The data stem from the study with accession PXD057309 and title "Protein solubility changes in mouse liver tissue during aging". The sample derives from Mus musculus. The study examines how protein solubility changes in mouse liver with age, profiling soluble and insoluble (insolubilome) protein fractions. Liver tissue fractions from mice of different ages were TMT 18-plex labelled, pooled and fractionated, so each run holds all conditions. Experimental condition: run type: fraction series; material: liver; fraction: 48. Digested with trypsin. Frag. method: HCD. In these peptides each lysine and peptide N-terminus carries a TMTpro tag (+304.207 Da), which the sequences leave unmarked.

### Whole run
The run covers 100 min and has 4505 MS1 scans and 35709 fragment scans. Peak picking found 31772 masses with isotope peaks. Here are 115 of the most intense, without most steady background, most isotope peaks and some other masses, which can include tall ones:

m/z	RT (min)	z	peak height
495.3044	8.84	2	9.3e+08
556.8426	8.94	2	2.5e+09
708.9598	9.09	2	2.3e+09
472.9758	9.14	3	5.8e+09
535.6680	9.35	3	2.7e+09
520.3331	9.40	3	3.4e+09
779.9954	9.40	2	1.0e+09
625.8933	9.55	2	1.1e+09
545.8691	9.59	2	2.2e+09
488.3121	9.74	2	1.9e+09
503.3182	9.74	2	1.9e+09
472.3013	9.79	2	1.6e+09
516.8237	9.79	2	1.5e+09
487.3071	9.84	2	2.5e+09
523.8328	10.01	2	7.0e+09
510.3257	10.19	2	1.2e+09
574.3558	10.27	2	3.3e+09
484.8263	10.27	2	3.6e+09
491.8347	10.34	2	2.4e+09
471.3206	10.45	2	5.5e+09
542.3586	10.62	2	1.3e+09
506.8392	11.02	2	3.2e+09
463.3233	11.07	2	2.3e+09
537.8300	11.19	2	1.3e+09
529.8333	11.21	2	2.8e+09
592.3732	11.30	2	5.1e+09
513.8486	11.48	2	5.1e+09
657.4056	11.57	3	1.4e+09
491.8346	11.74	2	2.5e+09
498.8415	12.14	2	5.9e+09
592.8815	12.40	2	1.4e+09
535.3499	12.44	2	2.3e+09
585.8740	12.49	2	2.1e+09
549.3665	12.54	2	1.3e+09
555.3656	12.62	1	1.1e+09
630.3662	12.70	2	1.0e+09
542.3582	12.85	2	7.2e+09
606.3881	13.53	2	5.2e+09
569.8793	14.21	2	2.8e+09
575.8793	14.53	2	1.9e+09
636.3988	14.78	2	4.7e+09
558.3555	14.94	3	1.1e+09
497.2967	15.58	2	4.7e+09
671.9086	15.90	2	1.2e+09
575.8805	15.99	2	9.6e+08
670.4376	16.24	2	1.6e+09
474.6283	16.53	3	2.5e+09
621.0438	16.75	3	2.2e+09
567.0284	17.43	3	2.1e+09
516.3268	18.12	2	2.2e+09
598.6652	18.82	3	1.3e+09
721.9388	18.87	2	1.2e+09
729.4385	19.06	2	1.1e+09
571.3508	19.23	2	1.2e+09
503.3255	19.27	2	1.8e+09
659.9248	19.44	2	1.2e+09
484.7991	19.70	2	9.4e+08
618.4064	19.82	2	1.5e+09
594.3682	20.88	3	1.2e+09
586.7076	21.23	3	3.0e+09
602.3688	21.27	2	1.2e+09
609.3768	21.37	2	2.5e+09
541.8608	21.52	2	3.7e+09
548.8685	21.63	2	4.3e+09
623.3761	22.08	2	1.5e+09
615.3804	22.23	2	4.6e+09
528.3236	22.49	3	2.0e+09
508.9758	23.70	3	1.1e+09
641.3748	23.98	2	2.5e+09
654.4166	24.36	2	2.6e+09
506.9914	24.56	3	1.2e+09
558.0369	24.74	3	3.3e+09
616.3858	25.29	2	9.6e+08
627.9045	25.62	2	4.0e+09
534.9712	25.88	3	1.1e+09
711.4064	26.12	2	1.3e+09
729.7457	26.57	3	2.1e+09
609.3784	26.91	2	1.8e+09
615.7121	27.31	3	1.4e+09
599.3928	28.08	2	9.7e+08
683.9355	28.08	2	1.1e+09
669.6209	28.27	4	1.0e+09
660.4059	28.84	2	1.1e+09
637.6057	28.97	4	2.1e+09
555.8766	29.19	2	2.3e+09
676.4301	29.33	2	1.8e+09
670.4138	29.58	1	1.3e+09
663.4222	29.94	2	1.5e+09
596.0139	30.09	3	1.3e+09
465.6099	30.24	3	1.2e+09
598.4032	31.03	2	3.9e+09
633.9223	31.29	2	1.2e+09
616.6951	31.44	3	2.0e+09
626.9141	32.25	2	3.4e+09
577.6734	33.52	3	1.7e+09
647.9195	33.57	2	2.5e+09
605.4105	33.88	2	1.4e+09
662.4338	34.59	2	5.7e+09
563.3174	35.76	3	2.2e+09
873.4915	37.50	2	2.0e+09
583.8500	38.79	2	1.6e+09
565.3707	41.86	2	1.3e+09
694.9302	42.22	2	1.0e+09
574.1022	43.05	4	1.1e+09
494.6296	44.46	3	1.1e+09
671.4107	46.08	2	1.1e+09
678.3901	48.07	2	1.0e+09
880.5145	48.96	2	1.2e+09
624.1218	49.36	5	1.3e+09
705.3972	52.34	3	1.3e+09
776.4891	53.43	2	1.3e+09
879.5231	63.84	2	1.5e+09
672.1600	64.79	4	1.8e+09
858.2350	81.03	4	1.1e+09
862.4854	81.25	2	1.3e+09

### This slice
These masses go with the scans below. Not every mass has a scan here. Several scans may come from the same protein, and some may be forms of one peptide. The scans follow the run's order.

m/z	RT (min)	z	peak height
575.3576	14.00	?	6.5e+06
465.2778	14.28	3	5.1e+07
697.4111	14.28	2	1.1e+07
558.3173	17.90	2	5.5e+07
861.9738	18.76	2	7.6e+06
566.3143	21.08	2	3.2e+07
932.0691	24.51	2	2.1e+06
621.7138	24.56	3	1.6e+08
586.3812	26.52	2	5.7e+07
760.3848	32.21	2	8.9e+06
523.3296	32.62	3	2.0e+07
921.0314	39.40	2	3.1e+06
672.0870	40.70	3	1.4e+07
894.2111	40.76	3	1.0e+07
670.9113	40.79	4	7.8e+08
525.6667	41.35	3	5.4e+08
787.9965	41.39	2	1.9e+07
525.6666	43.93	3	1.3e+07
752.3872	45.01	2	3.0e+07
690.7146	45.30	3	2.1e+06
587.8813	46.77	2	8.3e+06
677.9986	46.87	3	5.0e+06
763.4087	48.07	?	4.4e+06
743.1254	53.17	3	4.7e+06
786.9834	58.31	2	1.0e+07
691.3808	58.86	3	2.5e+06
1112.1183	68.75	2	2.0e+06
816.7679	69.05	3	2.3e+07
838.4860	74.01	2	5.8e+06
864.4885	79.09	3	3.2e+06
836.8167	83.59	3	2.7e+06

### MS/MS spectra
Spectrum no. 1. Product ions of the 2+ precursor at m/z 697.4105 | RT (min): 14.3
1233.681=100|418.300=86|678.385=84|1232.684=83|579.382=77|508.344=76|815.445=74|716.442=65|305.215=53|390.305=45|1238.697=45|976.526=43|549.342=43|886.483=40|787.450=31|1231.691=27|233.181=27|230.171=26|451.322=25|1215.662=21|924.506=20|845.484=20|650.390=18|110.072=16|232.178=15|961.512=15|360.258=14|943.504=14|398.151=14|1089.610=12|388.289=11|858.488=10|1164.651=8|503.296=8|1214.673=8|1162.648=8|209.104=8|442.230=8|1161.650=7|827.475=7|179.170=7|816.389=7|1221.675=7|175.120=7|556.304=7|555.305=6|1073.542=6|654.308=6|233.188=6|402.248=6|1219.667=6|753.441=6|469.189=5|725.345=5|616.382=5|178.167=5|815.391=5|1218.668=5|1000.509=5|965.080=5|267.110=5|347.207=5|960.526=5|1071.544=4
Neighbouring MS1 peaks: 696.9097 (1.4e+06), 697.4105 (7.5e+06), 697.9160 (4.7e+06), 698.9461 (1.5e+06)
Peptide call: IMEHAGK
ID confidence: near certain, 99%
Lower-ranked matches: none
Source protein: U5 small nuclear ribonucleoprotein 200 kDa helicase (Snrnp200, Q6P4T2)
Fragment annotation: 110.072 [H immonium] | 209.104 [int. HA] | 267.110 [int. EH] | 305.215 [cleaved tag] | 390.305 [a1] | 398.151 [int. MEH] | 418.300 [b1] | 451.322 [y1] | 469.189 [int. MEHA] | 508.344 [y2] | 549.342 [b2] | 579.382 [y3] | 650.390 [a3] | 678.385 [b3] | 716.442 [y4] | 787.450 [a4] | 815.445 [b4] | 827.475 [y5-H2O] | 845.484 [y5] | 858.488 [a5] | 886.483 [b5] | 943.504 [b6] | 976.526 [y6]

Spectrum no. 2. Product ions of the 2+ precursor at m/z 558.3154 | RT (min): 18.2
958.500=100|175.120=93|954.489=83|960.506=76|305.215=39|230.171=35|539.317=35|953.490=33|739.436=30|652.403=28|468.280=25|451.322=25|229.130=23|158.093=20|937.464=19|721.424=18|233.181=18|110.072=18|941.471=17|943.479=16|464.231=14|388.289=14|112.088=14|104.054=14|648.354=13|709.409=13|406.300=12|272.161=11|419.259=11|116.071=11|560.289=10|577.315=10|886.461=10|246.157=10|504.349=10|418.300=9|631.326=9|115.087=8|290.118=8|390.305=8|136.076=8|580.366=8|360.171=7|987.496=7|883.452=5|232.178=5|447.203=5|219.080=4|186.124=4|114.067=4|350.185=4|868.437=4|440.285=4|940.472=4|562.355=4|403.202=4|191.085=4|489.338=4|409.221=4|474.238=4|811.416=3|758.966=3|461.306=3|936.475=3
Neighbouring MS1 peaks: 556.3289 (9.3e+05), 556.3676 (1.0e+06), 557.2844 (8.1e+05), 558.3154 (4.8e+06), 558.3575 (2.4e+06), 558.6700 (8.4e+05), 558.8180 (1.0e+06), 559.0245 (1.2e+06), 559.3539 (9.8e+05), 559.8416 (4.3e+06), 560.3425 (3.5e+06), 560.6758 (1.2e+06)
Peptide call: YAISMAR
ID confidence: near certain, 99%
Lower-ranked matches: none
Source protein: Plastin-2 (Lcp1, Q61233)
Fragment annotation: 104.054 [M immonium] | 112.088 [R-NH3 immonium] | 136.076 [Y immonium] | 158.093 [y1-NH3] | 175.120 [y1] | 229.130 [y2-NH3] | 246.157 [y2] | 272.161 [int. AIS] | 290.118 [int. SMA] | 305.215 [cleaved tag] | 360.171 [y3-NH3] | 403.202 [int. AISM] | 440.285 [a1] | 447.203 [y4-NH3] | 464.231 [y4] | 468.280 [b1] | 539.317 [b2] | 560.289 [y5-NH3] | 577.315 [y5] | 631.326 [y6-NH3] | 648.354 [y6] | 652.403 [b3] | 721.424 [b4-H2O] | 739.436 [b4]

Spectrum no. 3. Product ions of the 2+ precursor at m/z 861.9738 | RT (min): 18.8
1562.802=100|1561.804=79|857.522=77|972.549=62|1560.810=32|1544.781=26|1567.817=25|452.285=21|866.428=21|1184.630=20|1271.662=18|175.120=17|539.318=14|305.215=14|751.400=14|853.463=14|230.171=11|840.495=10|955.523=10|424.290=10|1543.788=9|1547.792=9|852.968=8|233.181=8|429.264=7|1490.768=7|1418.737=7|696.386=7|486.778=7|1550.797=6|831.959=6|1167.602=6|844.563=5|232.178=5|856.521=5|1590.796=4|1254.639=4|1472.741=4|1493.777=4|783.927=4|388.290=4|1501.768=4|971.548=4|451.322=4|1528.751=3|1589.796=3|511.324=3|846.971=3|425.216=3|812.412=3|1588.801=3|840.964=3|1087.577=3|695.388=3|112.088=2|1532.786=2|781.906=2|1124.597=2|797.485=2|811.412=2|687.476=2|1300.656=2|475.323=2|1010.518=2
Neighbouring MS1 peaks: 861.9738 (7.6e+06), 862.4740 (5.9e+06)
Peptide call: FSPDDKYSR
ID confidence: near certain, 99%
Lower-ranked matches: none
Source protein: H/ACA ribonucleoprotein complex subunit 3 (Nop10, Q9CQS2)
Fragment annotation: 112.088 [R-NH3 immonium] | 175.120 [y1] | 305.215 [cleaved tag] | 424.290 [a1] | 425.216 [y3] | 429.264 [y4^2] | 452.285 [b1] | 486.778 [y5^2] | 511.324 [a2] | 539.318 [b2] | 751.400 [b4] | 840.495 [y4-NH3] | 852.968 [precursor-H2O^2] | 853.463 [precursor-NH3^2] | 857.522 [y4] | 866.428 [b5] | 955.523 [y5-NH3] | 972.549 [y5] | 1010.518 [int. PDDKYS] | 1087.577 [y6] | 1167.602 [y7-NH3] | 1184.630 [y7] | 1254.639 [y8-NH3] | 1271.662 [y8]

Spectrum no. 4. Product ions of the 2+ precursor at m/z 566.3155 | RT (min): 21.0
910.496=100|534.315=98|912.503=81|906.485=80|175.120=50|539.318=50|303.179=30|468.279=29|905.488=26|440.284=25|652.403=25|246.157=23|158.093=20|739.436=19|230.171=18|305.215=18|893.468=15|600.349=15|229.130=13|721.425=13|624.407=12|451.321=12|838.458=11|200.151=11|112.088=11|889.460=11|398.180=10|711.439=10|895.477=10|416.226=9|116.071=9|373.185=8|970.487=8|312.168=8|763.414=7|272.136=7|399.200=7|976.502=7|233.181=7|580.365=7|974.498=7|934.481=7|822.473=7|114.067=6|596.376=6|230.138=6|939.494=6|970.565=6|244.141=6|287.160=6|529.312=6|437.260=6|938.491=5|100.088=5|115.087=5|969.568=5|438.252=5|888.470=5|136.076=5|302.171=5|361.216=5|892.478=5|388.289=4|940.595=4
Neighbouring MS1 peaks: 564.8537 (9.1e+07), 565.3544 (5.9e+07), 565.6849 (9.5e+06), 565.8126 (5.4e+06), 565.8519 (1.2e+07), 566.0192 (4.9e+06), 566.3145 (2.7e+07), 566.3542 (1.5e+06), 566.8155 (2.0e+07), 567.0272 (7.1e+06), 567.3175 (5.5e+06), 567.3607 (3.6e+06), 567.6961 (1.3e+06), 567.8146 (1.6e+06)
Against scan 2, the neutral mass is about 16.00 Da heavier. The peaks in common include scan 2's b1, b2, b3, b4, y1 and y2.
Peptide call: YAISM[Oxidation]AR
ID confidence: near certain, 99%
Lower-ranked matches: none
Source protein: Plastin-2 (Lcp1, Q61233)
Fragment annotation: 112.088 [R-NH3 immonium] | 136.076 [Y immonium] | 158.093 [y1-NH3] | 175.120 [y1] | 229.130 [y2-NH3] | 246.157 [y2] | 305.215 [cleaved tag] | 416.226 [y4-CH4SO] | 440.284 [a1] | 468.279 [b1] | 529.312 [y5-CH4SO] | 534.315 [precursor-CH4SO^2] | 539.318 [b2] | 600.349 [y6-CH4SO] | 624.407 [a3] | 652.403 [b3] | 711.439 [a4] | 721.425 [b4-H2O] | 739.436 [b4] | 822.473 [b5-CH4SO] | 939.494 [b6-H2O]

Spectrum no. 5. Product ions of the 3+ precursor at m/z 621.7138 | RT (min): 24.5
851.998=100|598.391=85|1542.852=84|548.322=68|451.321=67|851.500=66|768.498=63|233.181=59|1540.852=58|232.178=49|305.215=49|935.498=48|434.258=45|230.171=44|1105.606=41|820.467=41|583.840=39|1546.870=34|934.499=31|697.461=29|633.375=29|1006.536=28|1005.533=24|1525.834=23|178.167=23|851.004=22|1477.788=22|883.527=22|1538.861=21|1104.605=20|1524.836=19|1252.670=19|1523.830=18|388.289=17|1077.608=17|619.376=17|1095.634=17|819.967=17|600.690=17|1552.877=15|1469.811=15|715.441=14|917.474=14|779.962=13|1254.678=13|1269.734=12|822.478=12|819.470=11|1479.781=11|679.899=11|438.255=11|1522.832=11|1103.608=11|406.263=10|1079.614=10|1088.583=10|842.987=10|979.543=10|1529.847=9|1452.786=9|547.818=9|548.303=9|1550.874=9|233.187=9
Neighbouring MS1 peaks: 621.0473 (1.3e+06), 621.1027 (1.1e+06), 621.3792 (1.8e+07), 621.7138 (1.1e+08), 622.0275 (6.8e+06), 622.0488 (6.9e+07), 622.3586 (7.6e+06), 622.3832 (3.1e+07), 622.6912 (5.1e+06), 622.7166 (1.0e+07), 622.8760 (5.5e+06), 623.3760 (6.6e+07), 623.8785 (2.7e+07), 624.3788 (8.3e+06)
Peptide call: ENKDAVFK
ID confidence: near certain, 99%
Lower-ranked matches: none
Source protein: Aminopeptidase N (Anpep, P97449)
Fragment annotation: 305.215 [cleaved tag] | 406.263 [a1] | 434.258 [b1] | 451.321 [y1] | 548.303 [b2] | 548.322 [b4^2] | 583.840 [b5^2] | 598.391 [y2] | 619.376 [int. KDA] | 633.375 [b6^2] | 697.461 [y3] | 715.441 [y7^2] | 768.498 [y4] | 883.527 [y5] | 1095.634 [b4]

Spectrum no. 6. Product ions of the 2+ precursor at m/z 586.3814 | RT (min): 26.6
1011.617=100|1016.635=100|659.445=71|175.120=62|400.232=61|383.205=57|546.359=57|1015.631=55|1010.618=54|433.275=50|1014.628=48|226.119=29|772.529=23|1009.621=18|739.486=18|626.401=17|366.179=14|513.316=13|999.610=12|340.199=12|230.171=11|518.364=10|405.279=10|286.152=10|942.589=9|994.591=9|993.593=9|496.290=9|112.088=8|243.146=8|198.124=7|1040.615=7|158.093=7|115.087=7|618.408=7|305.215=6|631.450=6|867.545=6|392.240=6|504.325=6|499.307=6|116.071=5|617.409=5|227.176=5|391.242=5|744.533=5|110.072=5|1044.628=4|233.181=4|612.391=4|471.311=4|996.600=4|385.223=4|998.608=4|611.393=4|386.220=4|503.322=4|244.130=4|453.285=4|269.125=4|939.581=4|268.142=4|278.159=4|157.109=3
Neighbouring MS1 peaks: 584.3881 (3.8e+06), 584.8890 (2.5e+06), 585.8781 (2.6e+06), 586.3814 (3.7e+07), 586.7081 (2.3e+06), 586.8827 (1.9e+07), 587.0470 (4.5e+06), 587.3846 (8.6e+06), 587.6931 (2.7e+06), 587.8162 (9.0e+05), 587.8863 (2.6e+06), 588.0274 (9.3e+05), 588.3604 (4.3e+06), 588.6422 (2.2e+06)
Peptide call: QIIIPQR
ID confidence: near certain, 99%
Lower-ranked matches: none
Source protein: Lon protease homolog 2, peroxisomal (Lonp2, Q9DBN5)
Fragment annotation: 112.088 [R-NH3 immonium] | 157.109 [y1-H2O] | 158.093 [y1-NH3] | 175.120 [y1] | 198.124 [int. PQ-CO] | 226.119 [int. PQ] | 227.176 [int. II] | 286.152 [y2-NH3] | 305.215 [cleaved tag] | 383.205 [y3-NH3] | 400.232 [y3] | 405.279 [a1] | 433.275 [b1] | 496.290 [y4-NH3] | 513.316 [y4] | 518.364 [a2] | 546.359 [b2] | 626.401 [y5] | 631.450 [a3] | 659.445 [b3] | 739.486 [y6] | 744.533 [a4] | 772.529 [b4]

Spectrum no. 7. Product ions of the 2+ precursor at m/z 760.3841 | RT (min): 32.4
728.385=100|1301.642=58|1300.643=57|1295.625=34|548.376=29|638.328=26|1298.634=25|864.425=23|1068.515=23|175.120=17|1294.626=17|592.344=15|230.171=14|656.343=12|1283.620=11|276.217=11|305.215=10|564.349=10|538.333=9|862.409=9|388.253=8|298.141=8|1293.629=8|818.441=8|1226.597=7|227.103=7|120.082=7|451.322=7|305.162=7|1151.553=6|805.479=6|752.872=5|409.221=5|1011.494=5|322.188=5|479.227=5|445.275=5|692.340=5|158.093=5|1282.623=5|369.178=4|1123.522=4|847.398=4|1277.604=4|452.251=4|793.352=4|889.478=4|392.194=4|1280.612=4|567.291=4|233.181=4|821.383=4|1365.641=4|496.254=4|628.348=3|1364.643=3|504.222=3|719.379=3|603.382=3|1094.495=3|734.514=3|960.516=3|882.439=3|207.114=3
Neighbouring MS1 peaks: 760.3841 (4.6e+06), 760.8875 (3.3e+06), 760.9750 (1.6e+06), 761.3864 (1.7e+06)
Peptide call: M[Oxidation]GFPEAASSFR
ID confidence: near certain, 99%
Lower-ranked matches: none
Source protein: Sterol carrier protein 2 (Scp2, P32020)
Fragment annotation: 120.082 [F immonium] | 158.093 [y1-NH3] | 175.120 [y1] | 298.141 [int. PEA] | 305.162 [y2-NH3] | 305.215 [cleaved tag] | 322.188 [y2] | 369.178 [int. PEAA] | 392.194 [y3-NH3] | 409.221 [y3] | 445.275 [b2-CH4SO] | 452.251 [b1] | 479.227 [y4-NH3] | 496.254 [y4] | 567.291 [y5] | 592.344 [b3-CH4SO] | 628.348 [a3] | 638.328 [y6] | 656.343 [b3] | 728.385 [precursor-CH4SO^2] | 818.441 [b5-CH4SO] | 847.398 [y8-NH3] | 864.425 [y8] | 882.439 [b5] | 889.478 [b6-CH4SO] | 960.516 [b7-CH4SO] | 1011.494 [y9] | 1068.515 [y10]

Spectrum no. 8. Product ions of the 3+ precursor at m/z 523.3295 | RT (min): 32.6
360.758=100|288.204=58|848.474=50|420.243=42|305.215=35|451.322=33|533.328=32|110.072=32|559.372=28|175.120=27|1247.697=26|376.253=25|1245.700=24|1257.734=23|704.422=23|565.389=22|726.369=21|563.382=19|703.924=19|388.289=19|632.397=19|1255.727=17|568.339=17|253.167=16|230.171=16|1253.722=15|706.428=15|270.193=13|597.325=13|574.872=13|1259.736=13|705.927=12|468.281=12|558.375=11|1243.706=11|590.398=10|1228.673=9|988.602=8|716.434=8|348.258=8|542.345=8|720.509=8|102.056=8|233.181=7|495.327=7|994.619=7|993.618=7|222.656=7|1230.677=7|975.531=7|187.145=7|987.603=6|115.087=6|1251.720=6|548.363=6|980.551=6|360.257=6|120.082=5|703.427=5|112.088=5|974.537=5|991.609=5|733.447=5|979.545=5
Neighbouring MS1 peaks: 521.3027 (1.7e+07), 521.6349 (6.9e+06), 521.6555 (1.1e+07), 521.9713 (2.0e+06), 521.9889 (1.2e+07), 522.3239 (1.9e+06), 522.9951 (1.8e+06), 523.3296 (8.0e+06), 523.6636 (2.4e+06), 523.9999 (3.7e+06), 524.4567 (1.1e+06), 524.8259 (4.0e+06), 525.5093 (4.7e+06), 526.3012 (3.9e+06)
Peptide call: DLVTDLRK
ID confidence: near certain, 99%
Lower-ranked matches: none
Source protein: D-glucuronyl C5-epimerase (Glce, Q9EPS3)
Fragment annotation: 112.088 [R-NH3 immonium] | 305.215 [cleaved tag] | 360.758 [y3^2] | 420.243 [b1] | 451.322 [y1] | 533.328 [b2] | 574.872 [y7^2] | 590.398 [y2-NH3] | 632.397 [b3] | 720.509 [y3] | 733.447 [b4] | 848.474 [b5]

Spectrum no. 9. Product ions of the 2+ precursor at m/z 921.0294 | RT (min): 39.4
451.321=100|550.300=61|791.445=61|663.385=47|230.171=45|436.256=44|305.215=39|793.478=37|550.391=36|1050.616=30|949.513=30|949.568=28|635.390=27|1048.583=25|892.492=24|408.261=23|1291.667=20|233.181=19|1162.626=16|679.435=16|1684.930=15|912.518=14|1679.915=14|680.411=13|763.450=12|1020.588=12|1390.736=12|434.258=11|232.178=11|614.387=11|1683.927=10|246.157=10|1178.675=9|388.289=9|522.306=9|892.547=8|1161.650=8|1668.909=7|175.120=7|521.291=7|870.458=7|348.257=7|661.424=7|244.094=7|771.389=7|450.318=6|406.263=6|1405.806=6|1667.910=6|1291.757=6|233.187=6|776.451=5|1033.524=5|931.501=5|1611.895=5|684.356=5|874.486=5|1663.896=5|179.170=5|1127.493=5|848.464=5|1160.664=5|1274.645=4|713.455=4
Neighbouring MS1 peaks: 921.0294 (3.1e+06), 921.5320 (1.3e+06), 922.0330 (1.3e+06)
Peptide call: MNLQTGVNEVK
ID confidence: near certain, 99%
Lower-ranked matches: none
Source protein: Nucleotide exchange factor SIL1 (Sil1, Q9EPK6)
Fragment annotation: 244.094 [int. NE] | 305.215 [cleaved tag] | 408.261 [a1] | 436.256 [b1] | 451.321 [y1] | 522.306 [a2] | 550.300 [b2] | 550.391 [y2] | 635.390 [a3] | 661.424 [y3-H2O] | 663.385 [b3] | 679.435 [y3] | 763.450 [a4] | 776.451 [y4-NH3] | 791.445 [b4] | 793.478 [y4] | 874.486 [b5-H2O] | 892.492 [b5] | 892.547 [y5] | 912.518 [precursor-NH3^2] | 931.501 [b6-H2O] | 949.513 [b6] | 949.568 [y6] | 1020.588 [a7] | 1048.583 [b7] | 1050.616 [y7] | 1160.664 [y8-H2O] | 1161.650 [y8-NH3] | 1162.626 [b8] | 1178.675 [y8] | 1274.645 [b9-NH3] | 1291.667 [b9] | 1291.757 [y9] | 1390.736 [b10] | 1405.806 [y10]

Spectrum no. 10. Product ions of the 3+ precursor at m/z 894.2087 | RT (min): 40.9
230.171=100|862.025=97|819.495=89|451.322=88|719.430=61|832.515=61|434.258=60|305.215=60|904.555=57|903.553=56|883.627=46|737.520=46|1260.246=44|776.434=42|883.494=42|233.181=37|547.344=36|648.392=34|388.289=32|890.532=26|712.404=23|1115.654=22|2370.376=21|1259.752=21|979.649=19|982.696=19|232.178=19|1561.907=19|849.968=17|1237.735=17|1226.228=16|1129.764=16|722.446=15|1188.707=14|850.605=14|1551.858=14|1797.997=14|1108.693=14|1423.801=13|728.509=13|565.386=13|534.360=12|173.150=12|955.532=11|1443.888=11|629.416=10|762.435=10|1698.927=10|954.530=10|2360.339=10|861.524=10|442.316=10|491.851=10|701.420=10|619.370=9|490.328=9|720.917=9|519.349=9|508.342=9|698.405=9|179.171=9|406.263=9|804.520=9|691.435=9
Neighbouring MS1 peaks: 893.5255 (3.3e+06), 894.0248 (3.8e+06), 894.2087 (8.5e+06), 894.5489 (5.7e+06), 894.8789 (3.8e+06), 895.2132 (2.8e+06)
Peptide call: KLEEEGEQFVKK
ID confidence: near certain, 99%
Lower-ranked matches: none
Source protein: Sterol carrier protein 2 (Scp2, P32020)
Fragment annotation: 305.215 [cleaved tag] | 442.316 [y2^2] | 451.322 [y1] | 490.328 [b3^2] | 491.851 [y3^2] | 565.386 [y4^2] | 619.370 [b5^2] | 629.416 [y5^2] | 712.404 [b7^2] | 722.446 [y7^2] | 737.520 [b1] | 776.434 [b8^2] | 849.968 [b9^2] | 850.605 [b2] | 883.627 [y2] | 979.649 [b3] | 982.696 [y3] | 1108.693 [b4] | 1115.654 [b11^2] | 1129.764 [y4] | 1237.735 [b5] | 1423.801 [b7] | 1443.888 [y7] | 1551.858 [b8] | 1698.927 [b9] | 1797.997 [b10]
Probable co-eluting peptide: EITALAPSTM[Oxidation]K, 2+, precursor 893.52. Ions: 547.344 [b2] | 648.392 [b3] | 719.430 [b4] | 832.515 [b5] | 883.494 [y5] | 903.553 [b6] | 954.530 [y6]

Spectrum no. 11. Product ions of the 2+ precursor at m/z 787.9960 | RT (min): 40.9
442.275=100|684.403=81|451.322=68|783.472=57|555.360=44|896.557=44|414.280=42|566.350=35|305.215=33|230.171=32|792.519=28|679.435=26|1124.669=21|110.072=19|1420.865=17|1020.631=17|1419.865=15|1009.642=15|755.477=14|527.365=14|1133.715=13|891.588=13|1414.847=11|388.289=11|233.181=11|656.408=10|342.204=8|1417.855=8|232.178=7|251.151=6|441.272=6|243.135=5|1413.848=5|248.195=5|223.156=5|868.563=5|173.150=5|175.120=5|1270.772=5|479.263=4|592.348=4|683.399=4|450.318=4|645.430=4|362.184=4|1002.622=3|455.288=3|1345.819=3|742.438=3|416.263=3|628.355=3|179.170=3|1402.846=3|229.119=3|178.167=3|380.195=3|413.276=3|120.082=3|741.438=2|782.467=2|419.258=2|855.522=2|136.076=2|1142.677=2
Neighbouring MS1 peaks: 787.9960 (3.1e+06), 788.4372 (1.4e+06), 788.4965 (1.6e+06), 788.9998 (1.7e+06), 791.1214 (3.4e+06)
Peptide call: HIEVLIDK
ID confidence: near certain, 99%
Lower-ranked matches: none
Source protein: Sterol carrier protein 2 (Scp2, P32020)
Fragment annotation: 110.072 [H immonium] | 229.119 [int. EV] | 243.135 [int. IE] | 305.215 [cleaved tag] | 342.204 [int. IEV] | 414.280 [a1] | 441.272 [int. VLID] | 442.275 [b1] | 451.322 [y1] | 455.288 [int. IEVL] | 527.365 [a2] | 555.360 [b2] | 566.350 [y2] | 656.408 [a3] | 679.435 [y3] | 684.403 [b3] | 755.477 [a4] | 783.472 [b4] | 792.519 [y4] | 868.563 [a5] | 891.588 [y5] | 896.557 [b5] | 1002.622 [y6-H2O] | 1009.642 [b6] | 1020.631 [y6] | 1124.669 [b7] | 1133.715 [y7]

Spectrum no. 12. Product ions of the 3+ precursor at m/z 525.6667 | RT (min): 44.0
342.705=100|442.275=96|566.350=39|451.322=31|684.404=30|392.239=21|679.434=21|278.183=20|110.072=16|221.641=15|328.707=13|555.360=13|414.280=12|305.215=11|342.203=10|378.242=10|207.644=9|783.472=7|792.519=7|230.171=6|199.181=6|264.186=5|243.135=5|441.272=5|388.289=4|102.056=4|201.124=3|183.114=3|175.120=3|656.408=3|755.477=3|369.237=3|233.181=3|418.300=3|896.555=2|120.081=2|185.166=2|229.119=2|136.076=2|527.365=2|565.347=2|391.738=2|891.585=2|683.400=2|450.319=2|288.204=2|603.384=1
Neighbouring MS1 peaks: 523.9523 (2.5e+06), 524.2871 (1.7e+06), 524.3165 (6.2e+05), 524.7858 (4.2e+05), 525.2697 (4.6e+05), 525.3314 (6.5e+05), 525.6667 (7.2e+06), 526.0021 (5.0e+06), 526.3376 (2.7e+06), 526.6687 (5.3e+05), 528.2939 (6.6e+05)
The same neutral mass as scan 11, at another charge, but 3 min later. Recurring here: that scan's b3, b4, b5, y1, y2, y3, y4 and y5.
Peptide call: HIEVLIDK
ID confidence: near certain, 99%
Lower-ranked matches: none
Source protein: Sterol carrier protein 2 (Scp2, P32020)
Fragment annotation: 102.056 [E immonium] | 110.072 [H immonium] | 201.124 [int. EV-CO] | 221.641 [b1^2] | 229.119 [int. EV] | 243.135 [int. IE] | 278.183 [b2^2] | 305.215 [cleaved tag] | 342.203 [int. IEV] | 342.705 [b3^2] | 392.239 [b4^2] | 414.280 [a1] | 441.272 [int. VLID] | 442.275 [b1] | 451.322 [y1] | 527.365 [a2] | 555.360 [b2] | 566.350 [y2] | 656.408 [a3] | 679.434 [y3] | 684.404 [b3] | 755.477 [a4] | 783.472 [b4] | 792.519 [y4] | 891.585 [y5] | 896.555 [b5]

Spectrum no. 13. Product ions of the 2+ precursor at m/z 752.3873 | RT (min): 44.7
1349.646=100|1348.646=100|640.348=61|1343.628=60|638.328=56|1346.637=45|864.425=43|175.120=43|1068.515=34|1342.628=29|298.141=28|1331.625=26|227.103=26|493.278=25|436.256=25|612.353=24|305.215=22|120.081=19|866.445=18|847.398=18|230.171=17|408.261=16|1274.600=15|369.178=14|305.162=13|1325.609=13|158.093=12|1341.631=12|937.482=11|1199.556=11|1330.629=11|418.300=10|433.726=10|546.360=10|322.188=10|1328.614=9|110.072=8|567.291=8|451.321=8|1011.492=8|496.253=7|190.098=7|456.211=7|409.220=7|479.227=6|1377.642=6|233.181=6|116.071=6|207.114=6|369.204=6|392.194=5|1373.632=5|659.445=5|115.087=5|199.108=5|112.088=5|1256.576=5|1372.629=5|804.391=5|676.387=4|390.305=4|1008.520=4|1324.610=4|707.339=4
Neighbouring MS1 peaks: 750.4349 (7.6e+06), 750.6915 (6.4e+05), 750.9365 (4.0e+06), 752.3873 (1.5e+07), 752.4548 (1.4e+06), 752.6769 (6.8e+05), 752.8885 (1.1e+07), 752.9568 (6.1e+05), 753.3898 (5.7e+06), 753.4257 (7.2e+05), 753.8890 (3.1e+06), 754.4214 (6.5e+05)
Relative to scan 7, the neutral mass is about 15.99 Da lighter. The peaks in common include that scan's y2, y3, y4, y5, y6, y8, y9 and y10. Moved by the same mass: that scan's b1 to 436.256, b3 to 640.348, b5 to 866.445.
Peptide call: MGFPEAASSFR
ID confidence: near certain, 99%
Lower-ranked matches: none
Source protein: Sterol carrier protein 2 (Scp2, P32020)
Fragment annotation: 112.088 [R-NH3 immonium] | 120.081 [F immonium] | 158.093 [y1-NH3] | 175.120 [y1] | 199.108 [int. PE-CO] | 227.103 [int. PE] | 298.141 [int. PEA] | 305.162 [y2-NH3] | 305.215 [cleaved tag] | 322.188 [y2] | 369.178 [int. PEAA] | 392.194 [y3-NH3] | 408.261 [a1] | 409.220 [y3] | 436.256 [b1] | 456.211 [int. PEAAS] | 479.227 [y4-NH3] | 493.278 [b2] | 496.253 [y4] | 567.291 [y5] | 612.353 [a3] | 638.328 [y6] | 640.348 [b3] | 847.398 [y8-NH3] | 864.425 [y8] | 866.445 [b5] | 937.482 [b6] | 1008.520 [b7] | 1011.492 [y9] | 1068.515 [y10]

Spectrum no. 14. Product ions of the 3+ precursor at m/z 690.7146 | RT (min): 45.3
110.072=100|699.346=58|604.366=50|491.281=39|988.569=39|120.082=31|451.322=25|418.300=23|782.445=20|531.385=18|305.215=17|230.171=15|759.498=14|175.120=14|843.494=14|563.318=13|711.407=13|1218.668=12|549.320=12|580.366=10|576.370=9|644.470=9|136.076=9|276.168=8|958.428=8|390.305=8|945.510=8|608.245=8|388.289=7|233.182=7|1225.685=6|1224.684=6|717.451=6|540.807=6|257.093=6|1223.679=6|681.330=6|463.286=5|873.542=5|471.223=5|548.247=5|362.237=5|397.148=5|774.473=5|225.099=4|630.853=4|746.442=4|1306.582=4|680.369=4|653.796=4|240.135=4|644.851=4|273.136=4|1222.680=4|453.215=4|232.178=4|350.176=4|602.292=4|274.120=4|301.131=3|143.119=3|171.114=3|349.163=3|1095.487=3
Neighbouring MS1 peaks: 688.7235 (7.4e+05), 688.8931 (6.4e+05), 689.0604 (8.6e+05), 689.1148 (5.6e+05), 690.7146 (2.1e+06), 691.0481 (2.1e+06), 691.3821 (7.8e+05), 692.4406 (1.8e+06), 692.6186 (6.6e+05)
Peptide call: ILLDNDHYAMEK
ID confidence: near certain, 99%
Lower-ranked matches: none
Source protein: Lon protease homolog 2, peroxisomal (Lonp2, Q9DBN5)
Fragment annotation: 110.072 [H immonium] | 136.076 [Y immonium] | 273.136 [int. HY-CO] | 301.131 [int. HY] | 305.215 [cleaved tag] | 390.305 [a1] | 418.300 [b1] | 451.322 [y1] | 531.385 [b2] | 563.318 [b7^2] | 580.366 [y2] | 644.470 [b3] | 644.851 [b8^2] | 680.369 [b9^2] | 711.407 [y3] | 759.498 [b4] | 782.445 [y4] | 873.542 [b5] | 945.510 [y5] | 988.569 [b6]

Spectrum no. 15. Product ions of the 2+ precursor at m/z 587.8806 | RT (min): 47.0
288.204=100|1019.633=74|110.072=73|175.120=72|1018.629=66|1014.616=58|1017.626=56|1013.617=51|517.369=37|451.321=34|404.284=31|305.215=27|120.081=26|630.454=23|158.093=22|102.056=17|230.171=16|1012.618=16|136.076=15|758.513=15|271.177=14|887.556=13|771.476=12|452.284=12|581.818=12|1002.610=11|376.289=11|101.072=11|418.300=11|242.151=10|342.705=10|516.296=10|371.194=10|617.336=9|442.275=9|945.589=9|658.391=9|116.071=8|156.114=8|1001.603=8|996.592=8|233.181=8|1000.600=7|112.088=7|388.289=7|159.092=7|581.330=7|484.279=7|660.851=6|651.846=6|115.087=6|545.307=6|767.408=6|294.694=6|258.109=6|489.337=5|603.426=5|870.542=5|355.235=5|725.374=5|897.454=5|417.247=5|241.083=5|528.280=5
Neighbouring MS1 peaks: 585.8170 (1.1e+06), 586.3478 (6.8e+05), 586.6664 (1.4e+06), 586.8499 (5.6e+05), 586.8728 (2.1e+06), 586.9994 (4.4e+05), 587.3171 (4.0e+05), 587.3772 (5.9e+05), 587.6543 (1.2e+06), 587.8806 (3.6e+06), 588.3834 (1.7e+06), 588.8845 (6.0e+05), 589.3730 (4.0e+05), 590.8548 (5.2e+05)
Peptide call: VILQELR
ID confidence: near certain, 99%
Lower-ranked matches: none
Source protein: Ubiquitin-conjugating enzyme E2 variant 1 (Ube2v1, Q9CZY3) (or a close relative)
Fragment annotation: 101.072 [Q immonium] | 102.056 [E immonium] | 112.088 [R-NH3 immonium] | 158.093 [y1-NH3] | 175.120 [y1] | 271.177 [y2-NH3] | 288.204 [y2] | 305.215 [cleaved tag] | 355.235 [int. ILQ] | 371.194 [int. LQE] | 376.289 [a1] | 404.284 [b1] | 417.247 [y3] | 484.279 [int. ILQE] | 517.369 [b2] | 528.280 [y4-NH3] | 545.307 [y4] | 630.454 [b3] | 658.391 [y5] | 758.513 [b4] | 771.476 [y6] | 887.556 [b5]

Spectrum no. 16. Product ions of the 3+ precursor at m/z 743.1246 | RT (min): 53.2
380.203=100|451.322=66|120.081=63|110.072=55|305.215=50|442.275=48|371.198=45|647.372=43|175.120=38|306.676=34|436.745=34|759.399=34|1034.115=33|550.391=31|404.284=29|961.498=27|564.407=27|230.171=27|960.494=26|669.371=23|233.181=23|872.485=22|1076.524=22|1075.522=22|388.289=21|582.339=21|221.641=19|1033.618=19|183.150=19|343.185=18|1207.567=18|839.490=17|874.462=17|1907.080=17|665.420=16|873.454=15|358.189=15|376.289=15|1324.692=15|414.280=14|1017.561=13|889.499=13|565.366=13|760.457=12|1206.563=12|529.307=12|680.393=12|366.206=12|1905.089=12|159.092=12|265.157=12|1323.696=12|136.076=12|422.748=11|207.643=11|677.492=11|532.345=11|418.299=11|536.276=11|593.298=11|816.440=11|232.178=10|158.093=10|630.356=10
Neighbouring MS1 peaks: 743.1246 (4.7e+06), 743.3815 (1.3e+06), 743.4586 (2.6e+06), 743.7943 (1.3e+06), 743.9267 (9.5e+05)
Peptide call: VQDIEQLKDVK
ID confidence: near certain, 99%
Lower-ranked matches: none
Source protein: Sister chromatid cohesion protein PDS5 homolog B (Pds5b, Q4VA53)
Fragment annotation: 305.215 [cleaved tag] | 376.289 [a1] | 404.284 [b1] | 451.322 [y1] | 532.345 [b2] | 550.391 [y2] | 647.372 [b3] | 665.420 [y3] | 760.457 [b4] | 839.490 [b9^2] | 889.499 [b5] | 1017.561 [b6]

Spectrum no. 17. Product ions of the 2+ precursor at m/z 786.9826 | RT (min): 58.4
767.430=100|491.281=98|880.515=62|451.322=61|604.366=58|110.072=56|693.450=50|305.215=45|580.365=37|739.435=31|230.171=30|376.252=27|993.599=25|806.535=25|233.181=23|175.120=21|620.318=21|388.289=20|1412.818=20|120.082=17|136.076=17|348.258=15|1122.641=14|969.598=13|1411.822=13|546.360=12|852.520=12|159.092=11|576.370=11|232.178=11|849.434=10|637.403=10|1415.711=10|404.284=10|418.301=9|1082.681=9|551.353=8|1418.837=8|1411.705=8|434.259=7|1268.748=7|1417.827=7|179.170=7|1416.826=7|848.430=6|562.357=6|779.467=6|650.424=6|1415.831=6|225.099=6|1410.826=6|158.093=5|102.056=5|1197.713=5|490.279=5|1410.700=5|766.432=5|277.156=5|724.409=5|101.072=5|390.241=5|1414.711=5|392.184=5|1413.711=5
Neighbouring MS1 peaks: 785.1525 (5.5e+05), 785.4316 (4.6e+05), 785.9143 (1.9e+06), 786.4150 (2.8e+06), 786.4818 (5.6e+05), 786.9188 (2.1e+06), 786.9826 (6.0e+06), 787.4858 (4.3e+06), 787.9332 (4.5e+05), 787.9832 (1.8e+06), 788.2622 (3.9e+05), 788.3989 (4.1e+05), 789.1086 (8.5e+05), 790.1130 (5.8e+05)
Peptide call: ADLYILEK
ID confidence: near certain, 99%
Lower-ranked matches: none
Source protein: Transcription elongation factor, mitochondrial (Tefm, Q5SSK3)
Fragment annotation: 102.056 [E immonium] | 136.076 [Y immonium] | 277.156 [int. LY] | 305.215 [cleaved tag] | 348.258 [a1] | 376.252 [b1] | 390.241 [int. LYI] | 392.184 [int. DLY] | 451.322 [y1] | 491.281 [b2] | 562.357 [y2-H2O] | 576.370 [a3] | 580.365 [y2] | 604.366 [b3] | 693.450 [y3] | 739.435 [a4] | 767.430 [b4] | 806.535 [y4] | 852.520 [a5] | 880.515 [b5] | 969.598 [y5] | 993.599 [b6] | 1082.681 [y6] | 1122.641 [b7] | 1197.713 [y7]

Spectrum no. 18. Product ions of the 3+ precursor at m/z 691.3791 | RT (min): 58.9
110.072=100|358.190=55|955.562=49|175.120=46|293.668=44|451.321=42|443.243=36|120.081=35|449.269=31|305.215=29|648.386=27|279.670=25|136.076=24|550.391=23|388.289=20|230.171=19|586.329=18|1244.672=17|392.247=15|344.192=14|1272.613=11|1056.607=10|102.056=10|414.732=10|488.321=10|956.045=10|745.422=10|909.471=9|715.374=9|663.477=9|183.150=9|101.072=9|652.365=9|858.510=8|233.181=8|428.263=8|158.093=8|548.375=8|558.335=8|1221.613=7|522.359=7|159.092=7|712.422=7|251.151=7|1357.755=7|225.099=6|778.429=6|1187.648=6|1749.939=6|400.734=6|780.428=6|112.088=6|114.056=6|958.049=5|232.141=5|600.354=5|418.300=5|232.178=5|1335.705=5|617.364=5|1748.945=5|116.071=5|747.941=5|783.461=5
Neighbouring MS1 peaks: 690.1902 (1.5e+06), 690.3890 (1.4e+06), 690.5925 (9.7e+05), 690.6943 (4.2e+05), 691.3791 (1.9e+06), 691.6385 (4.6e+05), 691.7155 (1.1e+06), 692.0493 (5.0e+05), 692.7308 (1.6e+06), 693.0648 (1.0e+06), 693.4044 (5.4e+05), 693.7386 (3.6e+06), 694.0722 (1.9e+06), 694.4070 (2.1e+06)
Peptide call: SGHELGMTPLQELSLR
ID confidence: near certain, 99%
Lower-ranked matches: none
Source protein: Brefeldin A-inhibited guanine nucleotide-exchange protein 2 (Arfgef2, A2A5R2)
Fragment annotation: 101.072 [Q immonium] | 102.056 [E immonium] | 110.072 [H immonium] | 112.088 [R-NH3 immonium] | 158.093 [y1-NH3] | 175.120 [y1] | 293.668 [b3^2] | 305.215 [cleaved tag] | 358.190 [b4^2] | 392.247 [b1] | 414.732 [b5^2] | 443.243 [b6^2] | 449.269 [b2] | 488.321 [y4] | 558.335 [a3] | 586.329 [b3] | 617.364 [y5] | 715.374 [b4] | 745.422 [y6] | 858.510 [y7] | 955.562 [y8] | 1056.607 [y9] | 1187.648 [y10] | 1244.672 [y11] | 1357.755 [y12]

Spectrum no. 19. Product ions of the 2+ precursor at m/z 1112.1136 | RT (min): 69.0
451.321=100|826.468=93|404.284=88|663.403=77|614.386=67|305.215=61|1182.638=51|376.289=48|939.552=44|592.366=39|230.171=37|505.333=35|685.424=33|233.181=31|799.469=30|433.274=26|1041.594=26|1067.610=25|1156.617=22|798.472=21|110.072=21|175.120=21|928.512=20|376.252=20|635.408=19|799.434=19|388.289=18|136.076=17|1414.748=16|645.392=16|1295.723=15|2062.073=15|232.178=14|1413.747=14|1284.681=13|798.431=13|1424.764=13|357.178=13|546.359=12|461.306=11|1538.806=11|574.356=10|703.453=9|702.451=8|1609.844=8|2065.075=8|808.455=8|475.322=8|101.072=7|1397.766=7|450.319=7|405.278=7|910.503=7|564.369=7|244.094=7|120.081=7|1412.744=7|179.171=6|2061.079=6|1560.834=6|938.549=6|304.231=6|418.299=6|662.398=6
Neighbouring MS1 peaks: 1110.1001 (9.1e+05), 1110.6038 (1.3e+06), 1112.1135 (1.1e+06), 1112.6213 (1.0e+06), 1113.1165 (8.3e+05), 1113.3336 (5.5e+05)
Peptide call: VTSAYLQDIENAYK
ID confidence: near certain, 99%
Lower-ranked matches: none
Source protein: NADH dehydrogenase [ubiquinone] 1 alpha subcomplex subunit 10, mitochondrial (Ndufa10, Q99LC3)
Fragment annotation: 101.072 [Q immonium] | 136.076 [Y immonium] | 244.094 [int. QD] | 305.215 [cleaved tag] | 357.178 [int. LQD] | 376.289 [a1] | 404.284 [b1] | 451.321 [y1] | 505.333 [b2] | 564.369 [a3] | 574.356 [b3-H2O] | 592.366 [b3] | 614.386 [y2] | 635.408 [a4] | 645.392 [b4-H2O] | 663.403 [b4] | 685.424 [y3] | 798.472 [a5] | 799.469 [y4] | 808.455 [b5-H2O] | 826.468 [b5] | 910.503 [y5-H2O] | 928.512 [y5] | 939.552 [b6] | 1041.594 [y6] | 1067.610 [b7] | 1156.617 [y7] | 1182.638 [b8] | 1284.681 [y8] | 1295.723 [b9] | 1397.766 [y9] | 1424.764 [b10] | 1538.806 [b11] | 1560.834 [y10] | 1609.844 [b12]

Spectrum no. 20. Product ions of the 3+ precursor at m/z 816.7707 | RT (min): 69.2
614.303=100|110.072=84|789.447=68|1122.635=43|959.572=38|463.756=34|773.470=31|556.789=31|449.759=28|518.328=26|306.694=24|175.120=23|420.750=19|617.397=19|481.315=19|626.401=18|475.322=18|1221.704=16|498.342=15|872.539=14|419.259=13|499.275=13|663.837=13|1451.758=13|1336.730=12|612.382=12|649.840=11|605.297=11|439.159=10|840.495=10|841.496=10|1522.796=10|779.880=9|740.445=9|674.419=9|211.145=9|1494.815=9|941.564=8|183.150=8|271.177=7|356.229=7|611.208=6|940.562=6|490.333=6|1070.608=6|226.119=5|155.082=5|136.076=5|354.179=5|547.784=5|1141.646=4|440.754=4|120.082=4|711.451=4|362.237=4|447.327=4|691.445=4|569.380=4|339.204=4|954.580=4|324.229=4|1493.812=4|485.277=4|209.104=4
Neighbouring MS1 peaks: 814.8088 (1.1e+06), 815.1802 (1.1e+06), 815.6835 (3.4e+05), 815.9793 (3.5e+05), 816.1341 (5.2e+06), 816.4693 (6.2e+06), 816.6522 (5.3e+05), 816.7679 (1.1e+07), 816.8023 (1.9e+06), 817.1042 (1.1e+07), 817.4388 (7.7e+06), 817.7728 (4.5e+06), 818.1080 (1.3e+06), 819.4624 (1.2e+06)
Peptide call: NVVGDHADDVYSVFGAPILR
ID confidence: near certain, 99%
Lower-ranked matches: none
Source protein: Carboxylesterase 1F (Ces1f, Q91WU0)
Fragment annotation: 110.072 [H immonium] | 120.082 [F immonium] | 136.076 [Y immonium] | 175.120 [y1] | 183.150 [int. PI-CO] | 209.104 [int. HA] | 211.145 [int. PI] | 226.119 [int. GAP] | 271.177 [y2-NH3] | 324.229 [int. PIL] | 339.204 [int. GAPI] | 419.259 [b1] | 439.159 [int. DHAD] | 463.756 [b6^2] | 481.315 [y4-NH3] | 490.333 [a2] | 498.342 [y4] | 499.275 [b7^2] | 518.328 [b2] | 547.784 [b8-H2O^2] | 556.789 [b8^2] | 569.380 [y5] | 605.297 [b9-H2O^2] | 614.303 [b9^2] | 617.397 [b3] | 626.401 [y6] | 663.837 [b10^2] | 674.419 [b4] | 773.470 [y7] | 779.880 [b12-H2O^2] | 789.447 [b5] | 872.539 [y8] | 941.564 [y9-H2O] | 959.572 [y9] | 1122.635 [y10] | 1221.704 [y11] | 1336.730 [y12] | 1451.758 [y13] | 1522.796 [y14]
Probable co-eluting peptide: GIHVEIPGAQAESLGPLQVAR, 3+, precursor 816.13. Ions: 475.322 [b2] | 612.382 [b3] | 711.451 [b4] | 740.445 [y7] | 840.495 [b5] | 940.562 [y9] | 1493.812 [y15]

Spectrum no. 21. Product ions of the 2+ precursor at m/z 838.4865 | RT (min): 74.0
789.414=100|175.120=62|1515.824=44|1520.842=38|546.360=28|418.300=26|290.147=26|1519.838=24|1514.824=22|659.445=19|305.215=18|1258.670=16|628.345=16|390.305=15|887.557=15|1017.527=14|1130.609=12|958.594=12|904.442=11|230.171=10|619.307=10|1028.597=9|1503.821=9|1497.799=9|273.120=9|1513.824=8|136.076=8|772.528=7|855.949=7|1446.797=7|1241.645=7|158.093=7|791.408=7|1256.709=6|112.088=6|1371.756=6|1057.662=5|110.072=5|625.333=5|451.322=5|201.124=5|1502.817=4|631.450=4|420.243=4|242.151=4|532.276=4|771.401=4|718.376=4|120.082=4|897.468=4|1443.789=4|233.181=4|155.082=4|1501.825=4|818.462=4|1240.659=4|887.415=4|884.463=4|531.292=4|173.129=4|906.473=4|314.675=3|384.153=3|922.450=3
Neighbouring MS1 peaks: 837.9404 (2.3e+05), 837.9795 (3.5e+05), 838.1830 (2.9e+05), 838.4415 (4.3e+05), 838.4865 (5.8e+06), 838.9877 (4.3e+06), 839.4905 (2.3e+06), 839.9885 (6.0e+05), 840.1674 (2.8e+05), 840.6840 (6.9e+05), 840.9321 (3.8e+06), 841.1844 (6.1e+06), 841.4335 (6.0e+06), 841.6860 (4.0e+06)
Peptide call: LQILDAVSLEDR
ID confidence: near certain, 99%
Lower-ranked matches: none
Source protein: Lon protease homolog 2, peroxisomal (Lonp2, Q9DBN5)
Fragment annotation: 112.088 [R-NH3 immonium] | 158.093 [y1-NH3] | 173.129 [int. SL-CO] | 175.120 [y1] | 201.124 [int. SL] | 242.151 [int. QI] | 273.120 [y2-NH3] | 290.147 [y2] | 305.215 [cleaved tag] | 390.305 [a1] | 418.300 [b1] | 532.276 [y4] | 546.360 [b2] | 619.307 [y5] | 631.450 [a3] | 659.445 [b3] | 718.376 [y6] | 771.401 [y7-H2O] | 772.528 [b4] | 789.414 [y7] | 887.415 [y8-NH3] | 887.557 [b5] | 904.442 [y8] | 958.594 [b6] | 1017.527 [y9] | 1057.662 [b7] | 1130.609 [y10] | 1240.659 [y11-H2O] | 1241.645 [y11-NH3] | 1258.670 [y11]

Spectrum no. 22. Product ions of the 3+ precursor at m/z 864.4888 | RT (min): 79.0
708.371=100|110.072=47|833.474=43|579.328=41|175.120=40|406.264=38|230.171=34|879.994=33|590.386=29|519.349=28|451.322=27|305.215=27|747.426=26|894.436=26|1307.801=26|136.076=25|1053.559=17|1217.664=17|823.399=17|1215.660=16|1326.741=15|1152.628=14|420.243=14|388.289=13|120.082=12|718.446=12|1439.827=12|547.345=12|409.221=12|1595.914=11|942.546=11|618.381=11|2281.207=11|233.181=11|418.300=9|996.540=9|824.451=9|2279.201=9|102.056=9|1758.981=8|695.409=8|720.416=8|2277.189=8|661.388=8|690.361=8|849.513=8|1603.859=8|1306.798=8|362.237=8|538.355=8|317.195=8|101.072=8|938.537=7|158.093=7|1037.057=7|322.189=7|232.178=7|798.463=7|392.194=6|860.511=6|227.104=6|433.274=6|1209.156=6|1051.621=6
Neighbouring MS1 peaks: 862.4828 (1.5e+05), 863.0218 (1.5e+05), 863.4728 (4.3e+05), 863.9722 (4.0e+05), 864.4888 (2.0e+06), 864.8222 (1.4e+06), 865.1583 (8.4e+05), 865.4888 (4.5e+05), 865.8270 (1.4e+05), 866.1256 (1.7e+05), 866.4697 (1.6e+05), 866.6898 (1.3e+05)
Peptide call: TIAQDYGVLKADEGISFR
ID confidence: near certain, 99%
Lower-ranked matches: none
Source protein: Peroxiredoxin-1 (Prdx1, P35700)
Fragment annotation: 101.072 [Q immonium] | 102.056 [E immonium] | 120.082 [F immonium] | 136.076 [Y immonium] | 158.093 [y1-NH3] | 175.120 [y1] | 305.215 [cleaved tag] | 322.189 [y2] | 392.194 [y3-NH3] | 406.264 [b1] | 409.221 [y3] | 519.349 [b2] | 579.328 [y5] | 590.386 [b3] | 690.361 [y6-H2O] | 708.371 [y6] | 718.446 [b4] | 720.416 [y10^2] | 798.463 [y12^2] | 823.399 [y7] | 833.474 [b5] | 849.513 [b10^2] | 879.994 [y13^2] | 894.436 [y8] | 942.546 [b12^2] | 996.540 [b6] | 1037.057 [y16^2] | 1053.559 [b7] | 1152.628 [b8] | 1326.741 [y9] | 1439.827 [y10] | 1595.914 [y12] | 1758.981 [y13]

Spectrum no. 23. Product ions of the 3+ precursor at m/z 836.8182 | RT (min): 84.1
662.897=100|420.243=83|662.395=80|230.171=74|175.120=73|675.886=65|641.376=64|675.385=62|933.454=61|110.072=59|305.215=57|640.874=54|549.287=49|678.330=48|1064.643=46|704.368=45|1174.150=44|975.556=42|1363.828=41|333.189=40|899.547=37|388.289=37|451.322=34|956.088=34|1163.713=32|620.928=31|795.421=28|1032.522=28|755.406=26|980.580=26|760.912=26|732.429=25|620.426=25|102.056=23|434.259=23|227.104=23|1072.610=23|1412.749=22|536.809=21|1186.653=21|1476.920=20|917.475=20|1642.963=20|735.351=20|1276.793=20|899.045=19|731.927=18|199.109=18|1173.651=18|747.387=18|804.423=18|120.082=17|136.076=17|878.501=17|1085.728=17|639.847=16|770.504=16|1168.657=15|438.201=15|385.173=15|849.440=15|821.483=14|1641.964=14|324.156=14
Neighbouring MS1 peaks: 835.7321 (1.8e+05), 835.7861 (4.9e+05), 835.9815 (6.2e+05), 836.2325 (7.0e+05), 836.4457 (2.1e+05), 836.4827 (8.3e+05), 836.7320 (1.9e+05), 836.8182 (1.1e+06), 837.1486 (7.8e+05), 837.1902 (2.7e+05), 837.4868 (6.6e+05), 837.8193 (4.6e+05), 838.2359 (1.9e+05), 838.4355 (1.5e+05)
Peptide call: DEPTGEVLSLVGKLEGTR
ID confidence: near certain, 99%
Lower-ranked matches: none
Source protein: U5 small nuclear ribonucleoprotein 200 kDa helicase (Snrnp200, Q6P4T2)
Fragment annotation: 102.056 [E immonium] | 175.120 [y1] | 305.215 [cleaved tag] | 333.189 [y3] | 385.173 [int. EPTG] | 420.243 [b1] | 549.287 [b2] | 747.387 [b4] | 933.454 [b6] | 980.580 [y16^2] | 1032.522 [b7] | 1064.643 [y7] | 1163.713 [y8] | 1276.793 [y9] | 1363.828 [y10] | 1476.920 [y11]

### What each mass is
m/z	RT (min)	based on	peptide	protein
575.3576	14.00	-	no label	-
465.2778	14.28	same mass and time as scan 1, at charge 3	IMEHAGK	Snrnp200
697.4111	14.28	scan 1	IMEHAGK	Snrnp200
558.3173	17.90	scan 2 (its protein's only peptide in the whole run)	YAISMAR	Lcp1 (rests on one peptide)
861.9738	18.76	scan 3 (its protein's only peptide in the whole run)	FSPDDKYSR	Nop10 (rests on one peptide)
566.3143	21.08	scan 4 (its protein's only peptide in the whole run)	YAISM[Oxidation]AR	Lcp1 (rests on one peptide)
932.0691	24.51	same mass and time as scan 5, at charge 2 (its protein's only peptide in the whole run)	ENKDAVFK	Anpep (rests on one peptide)
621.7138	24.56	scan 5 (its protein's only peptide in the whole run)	ENKDAVFK	Anpep (rests on one peptide)
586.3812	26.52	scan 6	QIIIPQR	Lonp2
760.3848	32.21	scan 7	M[Oxidation]GFPEAASSFR	Scp2
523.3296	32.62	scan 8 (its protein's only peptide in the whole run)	DLVTDLRK	Glce (rests on one peptide)
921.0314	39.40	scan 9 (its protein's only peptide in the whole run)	MNLQTGVNEVK	Sil1 (rests on one peptide)
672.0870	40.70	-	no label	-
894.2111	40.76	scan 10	KLEEEGEQFVKK	Scp2
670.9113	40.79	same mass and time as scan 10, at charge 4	KLEEEGEQFVKK	Scp2
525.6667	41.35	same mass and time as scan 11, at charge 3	HIEVLIDK	Scp2
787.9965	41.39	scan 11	HIEVLIDK	Scp2
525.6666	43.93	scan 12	HIEVLIDK	Scp2
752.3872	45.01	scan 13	MGFPEAASSFR	Scp2
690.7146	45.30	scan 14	ILLDNDHYAMEK	Lonp2
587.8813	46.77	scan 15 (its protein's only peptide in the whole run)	VILQELR	Ube2v1 (or a close relative) (rests on one peptide)
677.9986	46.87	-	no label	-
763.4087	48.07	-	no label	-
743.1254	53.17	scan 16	VQDIEQLKDVK	Pds5b
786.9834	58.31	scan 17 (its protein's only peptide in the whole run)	ADLYILEK	Tefm (rests on one peptide)
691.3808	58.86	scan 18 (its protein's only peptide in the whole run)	SGHELGMTPLQELSLR	Arfgef2 (rests on one peptide)
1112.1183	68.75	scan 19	VTSAYLQDIENAYK	Ndufa10
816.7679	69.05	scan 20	NVVGDHADDVYSVFGAPILR	Ces1f
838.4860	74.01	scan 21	LQILDAVSLEDR	Lonp2
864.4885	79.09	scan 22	TIAQDYGVLKADEGISFR	Prdx1
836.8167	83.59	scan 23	DEPTGEVLSLVGKLEGTR	Snrnp200

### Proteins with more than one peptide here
- Scans 1 and 23: 2 peptides of U5 small nuclear ribonucleoprotein 200 kDa helicase (Snrnp200, Q6P4T2). These scans cover residues 34-51 and 712-718 of its 2136 residues.
- Scans 6, 14 and 21: 3 peptides of Lon protease homolog 2, peroxisomal (Lonp2, Q9DBN5). These scans cover residues 199-210, 337-348 and 797-803 of its 852 residues.
- Scans 7, 10, 11, 12 and 13: 3 peptides of Sterol carrier protein 2 (Scp2, P32020). These scans cover residues 143-150, 405-415 and 443-454 of its 547 residues.